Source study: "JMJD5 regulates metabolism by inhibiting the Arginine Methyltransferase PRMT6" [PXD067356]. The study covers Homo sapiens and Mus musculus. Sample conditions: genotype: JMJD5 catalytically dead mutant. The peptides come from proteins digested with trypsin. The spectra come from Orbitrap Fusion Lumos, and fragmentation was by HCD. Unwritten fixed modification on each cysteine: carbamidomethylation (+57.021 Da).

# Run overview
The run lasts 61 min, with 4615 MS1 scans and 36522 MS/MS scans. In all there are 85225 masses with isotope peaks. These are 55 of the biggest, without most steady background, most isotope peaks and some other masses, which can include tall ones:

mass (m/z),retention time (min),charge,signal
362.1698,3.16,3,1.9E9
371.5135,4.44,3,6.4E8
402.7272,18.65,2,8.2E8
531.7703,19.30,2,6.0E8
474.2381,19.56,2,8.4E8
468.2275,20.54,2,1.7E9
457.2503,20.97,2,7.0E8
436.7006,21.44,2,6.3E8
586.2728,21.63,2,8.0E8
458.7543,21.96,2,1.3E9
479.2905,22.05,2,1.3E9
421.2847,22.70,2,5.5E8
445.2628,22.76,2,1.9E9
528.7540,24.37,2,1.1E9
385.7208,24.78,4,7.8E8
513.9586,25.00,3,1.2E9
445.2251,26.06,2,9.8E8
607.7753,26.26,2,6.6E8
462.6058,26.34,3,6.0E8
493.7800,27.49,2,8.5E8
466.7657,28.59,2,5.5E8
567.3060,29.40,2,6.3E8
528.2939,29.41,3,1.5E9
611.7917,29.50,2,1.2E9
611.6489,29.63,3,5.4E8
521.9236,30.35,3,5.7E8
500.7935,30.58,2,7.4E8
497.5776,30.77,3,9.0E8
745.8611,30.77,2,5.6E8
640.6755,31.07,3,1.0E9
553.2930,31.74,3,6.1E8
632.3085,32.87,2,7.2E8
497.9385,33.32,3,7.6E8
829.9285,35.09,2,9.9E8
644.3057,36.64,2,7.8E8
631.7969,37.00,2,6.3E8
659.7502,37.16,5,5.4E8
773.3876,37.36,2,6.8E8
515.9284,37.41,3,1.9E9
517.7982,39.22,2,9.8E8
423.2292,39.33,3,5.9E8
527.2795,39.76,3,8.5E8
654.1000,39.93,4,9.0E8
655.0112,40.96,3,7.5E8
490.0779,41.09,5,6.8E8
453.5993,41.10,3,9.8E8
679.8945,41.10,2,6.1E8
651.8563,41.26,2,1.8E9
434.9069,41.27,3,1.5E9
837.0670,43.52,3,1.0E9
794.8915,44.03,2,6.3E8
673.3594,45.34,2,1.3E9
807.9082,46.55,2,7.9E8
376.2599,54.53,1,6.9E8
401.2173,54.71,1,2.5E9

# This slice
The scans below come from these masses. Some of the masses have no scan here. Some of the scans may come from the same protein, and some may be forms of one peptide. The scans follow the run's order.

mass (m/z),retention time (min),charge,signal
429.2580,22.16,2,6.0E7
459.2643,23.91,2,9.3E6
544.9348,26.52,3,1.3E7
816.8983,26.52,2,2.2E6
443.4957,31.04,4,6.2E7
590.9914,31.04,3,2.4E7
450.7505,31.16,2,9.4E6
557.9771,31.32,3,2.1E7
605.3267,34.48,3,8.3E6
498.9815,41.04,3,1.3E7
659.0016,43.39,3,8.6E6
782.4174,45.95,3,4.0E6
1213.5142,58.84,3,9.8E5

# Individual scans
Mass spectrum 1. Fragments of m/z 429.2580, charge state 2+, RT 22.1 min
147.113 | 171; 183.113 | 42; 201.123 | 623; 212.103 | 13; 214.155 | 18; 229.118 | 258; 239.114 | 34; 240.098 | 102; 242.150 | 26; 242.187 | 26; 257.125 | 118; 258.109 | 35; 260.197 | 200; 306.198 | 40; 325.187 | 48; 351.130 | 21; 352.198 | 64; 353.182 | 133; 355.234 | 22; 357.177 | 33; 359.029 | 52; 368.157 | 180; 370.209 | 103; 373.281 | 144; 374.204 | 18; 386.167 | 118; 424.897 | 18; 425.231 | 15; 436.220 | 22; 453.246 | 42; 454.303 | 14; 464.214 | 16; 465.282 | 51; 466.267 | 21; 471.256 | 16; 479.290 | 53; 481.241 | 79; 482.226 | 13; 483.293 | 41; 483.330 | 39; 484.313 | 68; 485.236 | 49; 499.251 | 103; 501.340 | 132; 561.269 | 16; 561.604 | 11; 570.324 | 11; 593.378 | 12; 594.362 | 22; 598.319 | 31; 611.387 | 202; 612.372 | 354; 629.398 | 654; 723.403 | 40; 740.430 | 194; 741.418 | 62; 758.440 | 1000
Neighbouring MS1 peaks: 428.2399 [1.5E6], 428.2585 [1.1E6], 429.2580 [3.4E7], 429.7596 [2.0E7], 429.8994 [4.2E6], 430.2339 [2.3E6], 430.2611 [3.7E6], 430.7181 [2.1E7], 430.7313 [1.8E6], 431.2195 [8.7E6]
Matched peaks: y6 758.440; y5 629.398; a2 201.123; y5-17 612.372; b2 229.118; y2 260.197; y6-18 740.430; internal EQQ-18 368.157; y1 147.113; y3 373.281; y4 501.340; internal QQ 257.125; internal EQQ 386.167; internal QQI 370.209; internal EQQI 499.251; internal EQ-18 240.098; y4-17 484.313; y6-17 741.418; b4 485.236; internal QQIL 483.293; y4-18 483.330; internal EQ 258.109; b3 357.177; b5 598.319; y2-18 242.187; internal QI 242.150; internal QIL 355.234; internal QI-28 214.155; a5 570.324
Possible identities:
1) VEQQILK - 99%
Source protein: Nuclear receptor corepressor 1 (NCOR1, O75376) (or a close relative)

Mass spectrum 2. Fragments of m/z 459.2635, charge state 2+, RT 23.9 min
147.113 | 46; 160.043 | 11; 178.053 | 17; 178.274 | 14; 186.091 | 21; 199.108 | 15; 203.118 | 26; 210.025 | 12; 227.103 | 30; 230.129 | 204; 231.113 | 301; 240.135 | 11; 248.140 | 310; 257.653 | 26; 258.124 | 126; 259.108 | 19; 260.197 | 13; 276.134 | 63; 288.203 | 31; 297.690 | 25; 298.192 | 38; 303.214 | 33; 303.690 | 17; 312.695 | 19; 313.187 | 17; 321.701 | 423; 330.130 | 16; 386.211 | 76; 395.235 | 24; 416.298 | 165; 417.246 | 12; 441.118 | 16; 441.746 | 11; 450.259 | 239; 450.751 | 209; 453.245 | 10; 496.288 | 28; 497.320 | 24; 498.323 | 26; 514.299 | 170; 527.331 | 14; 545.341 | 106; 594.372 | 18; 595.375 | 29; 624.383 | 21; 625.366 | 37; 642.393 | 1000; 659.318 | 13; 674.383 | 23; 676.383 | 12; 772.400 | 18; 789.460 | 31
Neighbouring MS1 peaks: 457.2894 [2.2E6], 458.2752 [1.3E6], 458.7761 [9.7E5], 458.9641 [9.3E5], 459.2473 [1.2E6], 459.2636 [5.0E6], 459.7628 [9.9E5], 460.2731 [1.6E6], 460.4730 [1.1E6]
Matched peaks: y5 642.393; y5^2+ 321.701; a2 248.140; prec-18^2+ 450.259; prec-17^2+ 450.751; y3 416.298; b2-18 258.124; y4 545.341; b6^2+ 386.211; b2 276.134; y1 147.113; y5-17 625.366; y2 303.214; y6 789.460; internal PE 227.103; internal PEIR 496.288; y6^2+ 395.235; y5-18 624.383; y5-18^2+ 312.695; b2-17 259.108; y5-17^2+ 313.187; internal PE-28 199.108; y4-18 527.331
Possible identities:
1) QFPEIRK - 99%
Source protein: Nuclear receptor corepressor 1 (NCOR1, O75376) (or a close relative)

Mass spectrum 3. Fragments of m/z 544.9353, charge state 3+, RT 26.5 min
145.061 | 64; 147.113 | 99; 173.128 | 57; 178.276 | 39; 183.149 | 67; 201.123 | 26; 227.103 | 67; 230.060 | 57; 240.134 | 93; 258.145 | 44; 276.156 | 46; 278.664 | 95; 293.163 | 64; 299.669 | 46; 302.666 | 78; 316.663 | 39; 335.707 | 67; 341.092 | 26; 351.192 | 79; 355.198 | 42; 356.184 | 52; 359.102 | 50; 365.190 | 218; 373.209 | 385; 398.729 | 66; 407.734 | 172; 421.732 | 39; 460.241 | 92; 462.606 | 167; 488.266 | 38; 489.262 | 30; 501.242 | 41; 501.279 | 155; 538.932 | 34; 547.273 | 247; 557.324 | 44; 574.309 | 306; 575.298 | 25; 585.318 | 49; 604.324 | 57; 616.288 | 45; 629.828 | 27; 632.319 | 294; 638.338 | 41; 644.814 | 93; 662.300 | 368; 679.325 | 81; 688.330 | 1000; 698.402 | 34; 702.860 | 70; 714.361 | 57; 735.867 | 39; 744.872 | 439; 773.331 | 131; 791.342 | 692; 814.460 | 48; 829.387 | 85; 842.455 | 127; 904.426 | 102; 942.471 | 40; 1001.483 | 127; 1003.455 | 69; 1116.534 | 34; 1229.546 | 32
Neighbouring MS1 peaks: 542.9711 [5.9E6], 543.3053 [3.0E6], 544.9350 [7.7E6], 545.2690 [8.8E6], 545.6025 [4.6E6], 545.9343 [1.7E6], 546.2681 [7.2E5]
Matched peaks: y12^2+ 688.330; y7 791.342; y13^2+ 744.872; y3 373.209; y6 662.300; b6 632.319; y5 547.273; b7^2+ 365.190; b5 501.279; y7-18 773.331; b8 842.455; y9 1001.483; y8 904.426; y1 147.113; b3-18 240.134; y11^2+ 644.814; y4 460.241; b13^2+ 679.325; internal PE 227.103; b2 145.061; internal SI-28 173.128; a6 604.324; y3-17 356.184; a8 814.460; y2 276.156; b3 258.145; y3-18 355.198; y9^2+ 501.242; y13-18^2+ 735.867; b6^2+ 316.663; b8^2+ 421.732; internal ISRM 488.266; prec-18^3+ 538.932; internal SI 201.123
Possible identities:
1) GSISRMPIEDSSPEK - 99%
Source protein: Nuclear receptor corepressor 1 (NCOR1, O75376)

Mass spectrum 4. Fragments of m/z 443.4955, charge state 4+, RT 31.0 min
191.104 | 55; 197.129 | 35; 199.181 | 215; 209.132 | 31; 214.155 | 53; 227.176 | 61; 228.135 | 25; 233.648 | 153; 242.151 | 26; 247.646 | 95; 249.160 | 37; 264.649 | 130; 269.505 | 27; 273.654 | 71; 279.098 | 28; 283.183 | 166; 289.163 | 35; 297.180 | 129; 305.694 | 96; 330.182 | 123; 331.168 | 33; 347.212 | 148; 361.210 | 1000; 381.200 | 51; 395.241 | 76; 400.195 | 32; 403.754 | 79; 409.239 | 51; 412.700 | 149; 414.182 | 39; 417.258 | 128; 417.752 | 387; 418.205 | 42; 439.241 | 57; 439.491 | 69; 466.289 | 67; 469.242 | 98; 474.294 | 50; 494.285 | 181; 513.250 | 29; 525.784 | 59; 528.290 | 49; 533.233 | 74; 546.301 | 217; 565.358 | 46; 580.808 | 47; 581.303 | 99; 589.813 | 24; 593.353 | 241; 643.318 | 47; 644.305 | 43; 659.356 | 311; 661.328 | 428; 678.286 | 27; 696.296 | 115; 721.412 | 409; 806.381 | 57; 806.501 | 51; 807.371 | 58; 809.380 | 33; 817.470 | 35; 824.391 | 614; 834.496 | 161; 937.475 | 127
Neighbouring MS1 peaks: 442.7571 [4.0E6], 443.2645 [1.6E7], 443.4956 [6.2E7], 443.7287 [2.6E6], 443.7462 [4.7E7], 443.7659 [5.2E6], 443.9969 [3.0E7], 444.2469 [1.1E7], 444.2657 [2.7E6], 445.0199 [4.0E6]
Matched peaks: b6^2+ 361.210; y6 824.391; y5 661.328; b6 721.412; b7^2+ 417.752; b5 593.353; y4 546.301; internal II-28 199.181; b4 494.285; b7 834.496; y6^2+ 412.700; y4-18^2+ 264.649; b5^2+ 297.180; y3 417.258; y7 937.475; y9-17^2+ 581.303; y7^2+ 469.242; b4^2+ 247.646; y4^2+ 273.654; prec-17^4+ M+1 439.491; a4 466.289; internal II 227.176; y8^2+ 525.784; y6-17 807.371; y6-18 806.381; prec-17^4+ 439.241; b3^2+ 191.104; internal QI-28 214.155; b7-17^2+ 409.239; a7 806.501; b3 381.200; b8^2+ 474.294; y4-18 528.290; y5-18 643.318; y9-18^2+ 580.808; a5 565.358; y5-17 644.305; y5^2+ 331.168; internal ENR 400.195; y3^2+ 209.132; internal YD 279.098; internal QI 242.151; internal VQ 228.135; y9^2+ 589.813
Possible identities:
1) HRSIVQIIYDENRK - 85%
2) HRSLVQIIYDENRK - 15%
Source protein: Nuclear receptor corepressor 1 (NCOR1, O75376) (or a close relative)

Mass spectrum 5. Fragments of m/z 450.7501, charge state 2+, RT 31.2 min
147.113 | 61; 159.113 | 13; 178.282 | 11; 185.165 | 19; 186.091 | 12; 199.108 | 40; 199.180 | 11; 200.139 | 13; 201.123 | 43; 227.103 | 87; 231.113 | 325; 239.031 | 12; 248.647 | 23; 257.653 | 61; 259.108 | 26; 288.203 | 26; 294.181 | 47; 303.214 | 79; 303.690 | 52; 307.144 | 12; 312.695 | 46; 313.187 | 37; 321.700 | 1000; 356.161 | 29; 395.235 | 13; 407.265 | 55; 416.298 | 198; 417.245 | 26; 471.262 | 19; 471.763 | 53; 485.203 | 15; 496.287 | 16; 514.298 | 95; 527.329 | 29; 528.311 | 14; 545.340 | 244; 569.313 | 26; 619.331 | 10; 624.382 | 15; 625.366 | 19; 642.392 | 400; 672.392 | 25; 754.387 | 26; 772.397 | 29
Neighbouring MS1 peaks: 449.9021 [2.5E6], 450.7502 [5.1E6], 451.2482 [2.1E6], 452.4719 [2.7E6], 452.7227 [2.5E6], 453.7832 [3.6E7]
Against scan 2, the neutral mass is about 17.03 Da lighter. Recurring here: scan 2's y1, y2, y3, y4, y5, y5^2+ and y6^2+. Moved by the same mass: that scan's b2 to 259.108.
Matched peaks: y5^2+ 321.700; y5 642.392; a2 231.113; y4 545.340; y3 416.298; internal PE 227.103; y2 303.214; y1 147.113; y5-18^2+ 312.695; internal PE-28 199.108; y5-17^2+ 313.187; y4-18 527.329; b3 356.161; b6 754.387; b2 259.108; y5-17 625.366; internal PEIR 496.287; b4 485.203; y5-18 624.382; y4-17 528.311; y6^2+ 395.235
Possible identities:
1) (-17.03)-QFPEIRK - 99%
Source protein: Nuclear receptor corepressor 1 (NCOR1, O75376) (or a close relative)

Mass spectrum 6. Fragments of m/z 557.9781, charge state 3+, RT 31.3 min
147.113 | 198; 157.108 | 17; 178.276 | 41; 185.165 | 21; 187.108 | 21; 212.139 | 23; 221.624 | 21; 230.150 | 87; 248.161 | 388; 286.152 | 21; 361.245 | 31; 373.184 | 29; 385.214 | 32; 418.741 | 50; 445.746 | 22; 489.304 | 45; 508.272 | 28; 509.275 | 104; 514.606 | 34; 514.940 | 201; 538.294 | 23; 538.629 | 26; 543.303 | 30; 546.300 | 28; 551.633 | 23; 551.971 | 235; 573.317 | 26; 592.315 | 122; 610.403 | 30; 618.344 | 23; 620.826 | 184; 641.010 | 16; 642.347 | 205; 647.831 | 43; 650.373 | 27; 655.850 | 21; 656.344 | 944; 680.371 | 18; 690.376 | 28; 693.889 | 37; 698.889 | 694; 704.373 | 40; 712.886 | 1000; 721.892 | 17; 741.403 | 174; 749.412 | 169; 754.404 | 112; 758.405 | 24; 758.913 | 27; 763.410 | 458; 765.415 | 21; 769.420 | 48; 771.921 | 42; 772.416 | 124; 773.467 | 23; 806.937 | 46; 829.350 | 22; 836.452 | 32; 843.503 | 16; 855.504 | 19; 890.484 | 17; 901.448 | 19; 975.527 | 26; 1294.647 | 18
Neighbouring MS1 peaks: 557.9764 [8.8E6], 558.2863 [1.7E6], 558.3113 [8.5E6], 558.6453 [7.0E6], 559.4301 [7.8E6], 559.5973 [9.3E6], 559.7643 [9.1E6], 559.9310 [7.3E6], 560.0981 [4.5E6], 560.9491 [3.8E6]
Matched peaks: b13^2+ 712.886; b12^2+ 656.344; b14^2+ 763.410; y2 248.161; prec-18^3+ 551.971; y1 147.113; b11^2+ 620.826; y14-18^2+ 749.412; b10^2+ 592.315; b14-18^2+ 754.404; y2-18 230.150; b7^2+ 418.741; y5 489.304; b12-17^2+ 647.831; b13-17^2+ 704.373; y13^2+ 693.889; y8 836.452; y3 361.245; b3 373.184; y12^2+ 650.373; y14^2+ M+1 758.913; y9-17 975.527; y14^2+ 758.405; y6 618.344; b8-17^2+ 445.746; y7 765.415; b2 286.152; b6 680.371; b12-17 1294.647; b8-17 890.484
Possible identities:
1) RESPPIRAFEGAITK - 99%
Source protein: Nuclear receptor corepressor 1 (NCOR1, O75376)

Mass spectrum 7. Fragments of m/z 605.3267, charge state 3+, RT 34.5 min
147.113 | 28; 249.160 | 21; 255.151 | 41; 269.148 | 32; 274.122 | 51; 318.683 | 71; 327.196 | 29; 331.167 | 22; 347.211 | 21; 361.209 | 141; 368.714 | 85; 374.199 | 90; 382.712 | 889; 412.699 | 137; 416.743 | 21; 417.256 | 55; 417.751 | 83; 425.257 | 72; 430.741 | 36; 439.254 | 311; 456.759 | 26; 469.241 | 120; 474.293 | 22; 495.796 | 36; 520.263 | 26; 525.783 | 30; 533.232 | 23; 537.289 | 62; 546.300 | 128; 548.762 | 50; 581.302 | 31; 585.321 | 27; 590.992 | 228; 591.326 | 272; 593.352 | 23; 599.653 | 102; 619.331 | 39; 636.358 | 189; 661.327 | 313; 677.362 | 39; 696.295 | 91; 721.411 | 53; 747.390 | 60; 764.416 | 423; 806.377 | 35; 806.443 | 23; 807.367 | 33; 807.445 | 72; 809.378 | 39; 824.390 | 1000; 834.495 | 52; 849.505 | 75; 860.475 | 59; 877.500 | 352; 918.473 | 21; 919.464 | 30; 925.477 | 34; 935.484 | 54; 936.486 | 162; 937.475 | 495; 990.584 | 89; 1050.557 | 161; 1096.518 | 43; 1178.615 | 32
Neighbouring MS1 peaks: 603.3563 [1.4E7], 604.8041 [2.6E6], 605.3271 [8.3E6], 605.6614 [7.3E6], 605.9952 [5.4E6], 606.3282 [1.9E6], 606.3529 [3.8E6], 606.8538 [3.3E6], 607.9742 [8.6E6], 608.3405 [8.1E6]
Relative to scan 4, the neutral mass is about 43.01 Da heavier. The peaks in common include that scan's y4, y5, y5^2+, y6, y6^2+, y7, y7^2+ and y8^2+. Moved by the same mass, divided by the ion's charge: scan 4's b4 to 537.289, b4^2+ to 269.148, b5 to 636.358, b5^2+ to 318.683, b6 to 764.416.
Matched peaks: y6 824.390; b6^2+ 382.712; y7 937.475; b6 764.416; b7 877.500; y5 661.327; b7^2+ 439.254; b5 636.358; y8 1050.557; y6^2+ 412.699; y4 546.300; y7^2+ 469.241; prec-17^3+ 599.653; b6-17^2+ 374.199; b8 990.584; a7 849.505; b5^2+ 318.683; b4 537.289; b6-17 747.390; b7-17 860.475; y3 417.256; b5-17 619.331; b7-17^2+ 430.741; b8^2+ 495.796; y6-18 806.377; y6-17 807.367; b4^2+ 269.148; y9 1178.615; y9-17^2+ 581.302; y7-18 919.464; y8^2+ 525.783; y1 147.113; b4-17 520.263; y5^2+ 331.167
Possible identities:
1) (+43.01)-HRSIVQIIYDENRK - 75%
Source protein: Nuclear receptor corepressor 1 (NCOR1, O75376) (or a close relative), if the peptide is right

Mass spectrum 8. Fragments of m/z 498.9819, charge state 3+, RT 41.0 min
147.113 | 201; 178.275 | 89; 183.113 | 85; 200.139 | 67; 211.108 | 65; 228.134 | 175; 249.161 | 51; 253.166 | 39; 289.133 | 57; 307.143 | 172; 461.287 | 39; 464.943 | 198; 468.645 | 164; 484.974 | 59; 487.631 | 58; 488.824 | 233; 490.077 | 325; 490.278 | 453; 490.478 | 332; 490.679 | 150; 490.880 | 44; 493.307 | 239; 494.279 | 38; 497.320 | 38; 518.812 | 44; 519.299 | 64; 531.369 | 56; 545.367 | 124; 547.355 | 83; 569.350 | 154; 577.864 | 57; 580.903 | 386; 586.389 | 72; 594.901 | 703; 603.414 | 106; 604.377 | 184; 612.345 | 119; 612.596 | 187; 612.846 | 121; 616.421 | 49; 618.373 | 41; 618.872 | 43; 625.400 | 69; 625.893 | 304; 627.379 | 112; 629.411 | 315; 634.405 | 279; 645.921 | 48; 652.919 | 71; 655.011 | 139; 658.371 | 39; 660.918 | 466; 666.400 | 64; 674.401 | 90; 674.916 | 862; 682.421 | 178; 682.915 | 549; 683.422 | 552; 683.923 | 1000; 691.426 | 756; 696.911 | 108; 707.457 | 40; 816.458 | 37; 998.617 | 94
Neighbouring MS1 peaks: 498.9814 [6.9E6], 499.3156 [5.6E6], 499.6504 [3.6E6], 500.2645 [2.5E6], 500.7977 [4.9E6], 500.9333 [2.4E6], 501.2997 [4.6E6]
Matched peaks: b11^2+ 674.916; y11^2+ 691.426; b10^2+ 594.901; y11-17^2+ M+1 683.422; y11-17^2+ 682.915; y10-17^2+ 625.893; y10^2+ 634.405; prec-17^3+ 493.307; b8^2+ 488.824; y1 147.113; b2 228.134; y2 307.143; y9-17^2+ 569.350; b9^2+ 545.367; y8 998.617; b10-17^2+ 586.389; a2 200.139; b2-17 211.108; b11-17^2+ 666.400; y4 519.299; y2-18 289.133; y9^2+ 577.864; b4^2+ 249.161; b6 707.457; y5-17 658.371; y11^3+ 461.287; b4 497.320
Possible identities:
1) LNIRPLLRLVCK - 99%
Source protein: 116 kDa U5 small nuclear ribonucleoprotein component (EFTUD2, Q15029)

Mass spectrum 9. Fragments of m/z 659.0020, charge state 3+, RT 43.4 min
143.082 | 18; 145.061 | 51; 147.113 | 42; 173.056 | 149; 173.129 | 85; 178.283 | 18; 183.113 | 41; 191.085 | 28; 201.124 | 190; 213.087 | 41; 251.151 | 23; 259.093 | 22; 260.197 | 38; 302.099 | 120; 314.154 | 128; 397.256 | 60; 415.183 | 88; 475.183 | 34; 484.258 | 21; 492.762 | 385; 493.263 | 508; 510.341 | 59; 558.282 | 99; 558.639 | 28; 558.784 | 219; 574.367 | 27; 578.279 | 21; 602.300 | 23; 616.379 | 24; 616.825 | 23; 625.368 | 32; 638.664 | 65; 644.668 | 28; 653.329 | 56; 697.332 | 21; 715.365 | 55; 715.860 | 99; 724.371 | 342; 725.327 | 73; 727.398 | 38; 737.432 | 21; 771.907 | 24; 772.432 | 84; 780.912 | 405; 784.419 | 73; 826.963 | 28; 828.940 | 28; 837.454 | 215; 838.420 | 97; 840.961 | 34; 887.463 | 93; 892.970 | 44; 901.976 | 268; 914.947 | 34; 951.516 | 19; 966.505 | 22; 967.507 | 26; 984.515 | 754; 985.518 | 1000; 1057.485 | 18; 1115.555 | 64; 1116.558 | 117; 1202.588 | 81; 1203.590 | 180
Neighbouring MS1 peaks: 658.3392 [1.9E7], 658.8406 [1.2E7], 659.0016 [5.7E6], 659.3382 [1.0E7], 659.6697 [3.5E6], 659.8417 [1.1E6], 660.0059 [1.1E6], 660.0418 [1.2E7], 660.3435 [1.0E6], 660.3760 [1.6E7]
Matched peaks: y13^2+ 780.912; y12^2+ 724.371; y15^2+ 901.976; y14^2+ 837.454; y2-17 201.124; b1 173.056; b2 302.099; y12-17^2+ 715.860; b3 415.183; prec-17^3+ 653.329; y12-18^2+ 715.365; a1 145.061; y15-18^2+ 892.970; y1 147.113; b15^2+ 914.947; y14-17^2+ 828.940; y14^3+ 558.639; y13-18^2+ 771.907; y5 616.379; y10^2+ 616.825
Possible identities:
1) (+43.01)-EELIQSMDRVDREIAK - 40%
Source protein: Nuclear receptor corepressor 1 (NCOR1, O75376), if the peptide is right

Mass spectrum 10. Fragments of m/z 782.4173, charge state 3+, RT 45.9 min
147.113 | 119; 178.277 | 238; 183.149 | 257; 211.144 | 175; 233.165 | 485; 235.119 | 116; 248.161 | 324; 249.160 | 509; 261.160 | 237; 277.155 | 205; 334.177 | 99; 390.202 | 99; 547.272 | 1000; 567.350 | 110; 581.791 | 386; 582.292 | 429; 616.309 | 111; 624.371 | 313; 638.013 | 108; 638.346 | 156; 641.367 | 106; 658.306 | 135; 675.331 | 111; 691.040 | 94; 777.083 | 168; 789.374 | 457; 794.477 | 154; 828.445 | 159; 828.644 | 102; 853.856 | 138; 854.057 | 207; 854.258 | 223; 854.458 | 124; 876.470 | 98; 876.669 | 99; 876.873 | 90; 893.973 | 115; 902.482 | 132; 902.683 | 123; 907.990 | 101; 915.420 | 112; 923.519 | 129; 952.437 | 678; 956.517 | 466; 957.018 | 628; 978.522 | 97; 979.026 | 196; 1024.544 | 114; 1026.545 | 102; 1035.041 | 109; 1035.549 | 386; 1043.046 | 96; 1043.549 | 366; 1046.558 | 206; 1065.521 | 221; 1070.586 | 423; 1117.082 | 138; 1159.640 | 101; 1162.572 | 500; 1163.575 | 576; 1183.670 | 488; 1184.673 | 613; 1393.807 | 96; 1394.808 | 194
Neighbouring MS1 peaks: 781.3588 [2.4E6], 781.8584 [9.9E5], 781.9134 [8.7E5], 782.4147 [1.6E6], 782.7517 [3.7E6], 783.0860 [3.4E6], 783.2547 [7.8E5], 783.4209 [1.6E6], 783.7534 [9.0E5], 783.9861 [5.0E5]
Matched peaks: y5 547.272; y8 952.437; b11 M+1 1184.673; y10 M+1 1163.575; y10 1162.572; b11 1183.670; a2 233.165; y7 789.374; y10^2+ M+1 582.292; b10 1070.586; y10^2+ 581.791; y2 248.161; b2 261.160; y9 1065.521; y18^2+ M+1 979.026; y6-17 658.306; y1 147.113; y6 675.331; internal PLYNQ 616.309; internal PKVEL 567.350; b3 390.202; y18^2+ 978.522; y19^2+ 1043.046; b13 1393.807
Possible identities:
1) IFEGLGPKVELPLYNQPSDTK - 99%
Source protein: Nuclear receptor corepressor 1 (NCOR1, O75376)
Probably mixed in: YLGTPHLELYLSDSLRNLNK, charge 3, m/z 782.75; its peaks: b2 277.155; b3 334.177; b9 1024.544; y9 1046.558; y10 1159.640

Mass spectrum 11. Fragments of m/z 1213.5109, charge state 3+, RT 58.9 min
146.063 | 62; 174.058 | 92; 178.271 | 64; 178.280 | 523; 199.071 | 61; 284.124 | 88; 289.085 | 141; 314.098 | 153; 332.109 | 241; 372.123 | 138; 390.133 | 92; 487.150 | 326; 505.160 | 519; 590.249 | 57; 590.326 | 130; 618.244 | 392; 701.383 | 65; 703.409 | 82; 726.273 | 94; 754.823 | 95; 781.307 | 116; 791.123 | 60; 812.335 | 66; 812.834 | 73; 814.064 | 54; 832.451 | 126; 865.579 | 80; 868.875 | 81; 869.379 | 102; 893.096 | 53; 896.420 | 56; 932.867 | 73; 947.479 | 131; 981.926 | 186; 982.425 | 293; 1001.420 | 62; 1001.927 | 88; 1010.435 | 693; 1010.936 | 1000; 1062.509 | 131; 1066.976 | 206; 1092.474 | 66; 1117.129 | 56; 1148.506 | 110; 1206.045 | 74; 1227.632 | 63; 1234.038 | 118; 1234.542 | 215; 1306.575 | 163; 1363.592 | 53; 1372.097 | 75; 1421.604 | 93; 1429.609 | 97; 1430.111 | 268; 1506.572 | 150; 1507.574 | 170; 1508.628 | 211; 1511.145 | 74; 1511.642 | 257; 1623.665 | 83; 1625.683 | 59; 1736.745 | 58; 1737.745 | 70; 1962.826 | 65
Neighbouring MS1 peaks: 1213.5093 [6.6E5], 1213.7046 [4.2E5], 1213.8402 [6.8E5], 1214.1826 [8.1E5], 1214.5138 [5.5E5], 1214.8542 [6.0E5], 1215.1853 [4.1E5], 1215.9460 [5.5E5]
Matched peaks: y18^2+ M+1 1010.936; y18^2+ 1010.435; b4 505.160; b5 618.244; b4-18 487.150; y17^2+ M+1 982.425; y25^2+ M+1 1430.111; y26^2+ M+1 1511.642; internal DTD 332.109; y22^2+ M+1 1234.542; y13 1508.628; y19^2+ 1066.976; y17^2+ 981.926; b12 M+1 1507.574; y11 1306.575; internal DTD-18 314.098; b12 1506.572; b2 289.085; b3-18 372.123; y9 1062.509; y8 947.479; y5 590.326; y7 832.451; y22^2+ 1234.038; b6 781.307; y20^2+ 1148.506; y15^2+ M+1 869.379; y25^2+ 1429.609; y13^2+ 754.823; y12 1421.604; b1 174.058; b3 390.133; internal GPE 284.124; y18-17^2+ 1001.927; y14 1623.665; y6 703.409; y15^2+ 868.875; y24^2+ 1372.097; y26^2+ 1511.145; y14^2+ M+1 812.834; y15 M+1 1737.745; y14^2+ 812.335; y17 1962.826; a1 146.063; y15 1736.745; a5 590.249; y24-17^2+ 1363.592
Possible identities:
1) (+42.01)-MDTDLYDEFGNYIGPELDSDEDDDELGRETK - 99%
Source protein: 116 kDa U5 small nuclear ribonucleoprotein component (EFTUD2, Q15029)

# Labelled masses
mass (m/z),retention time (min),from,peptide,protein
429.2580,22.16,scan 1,VEQQILK,NCOR1 (or a close relative)
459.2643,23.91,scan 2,QFPEIRK,NCOR1 (or a close relative)
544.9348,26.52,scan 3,GSISRMPIEDSSPEK,NCOR1
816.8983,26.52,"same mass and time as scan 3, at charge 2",GSISRMPIEDSSPEK,NCOR1
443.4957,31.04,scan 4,HRSIVQIIYDENRK,NCOR1 (or a close relative)
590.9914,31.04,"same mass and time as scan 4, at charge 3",HRSIVQIIYDENRK,NCOR1 (or a close relative)
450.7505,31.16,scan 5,(-17.03)-QFPEIRK,NCOR1 (or a close relative)
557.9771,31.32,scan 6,RESPPIRAFEGAITK,NCOR1
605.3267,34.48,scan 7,(+43.01)-HRSIVQIIYDENRK (uncertain),"NCOR1 (or a close relative), if the peptide is right"
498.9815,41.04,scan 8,LNIRPLLRLVCK,EFTUD2
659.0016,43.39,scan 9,(+43.01)-EELIQSMDRVDREIAK (only a guess),"NCOR1, if the peptide is right"
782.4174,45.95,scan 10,IFEGLGPKVELPLYNQPSDTK,NCOR1
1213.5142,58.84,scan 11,(+42.01)-MDTDLYDEFGNYIGPELDSDEDDDELGRETK,EFTUD2

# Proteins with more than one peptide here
- Scans 1, 2, 3, 4, 5, 6 and 10: 6 peptides of Nuclear receptor corepressor 1 (NCOR1, O75376). These scans cover residues 195-201, 232-245, 253-273, 345-351, 1185-1199 and 1320-1334 of its 2440 residues. 3 of the peptides could also come from a close relative. Scans 7 and 9 may belong here too.
- Scans 8 and 11: 2 peptides of 116 kDa U5 small nuclear ribonucleoprotein component (EFTUD2, Q15029). These scans cover residues 1-31 and 410-421 of its 972 residues.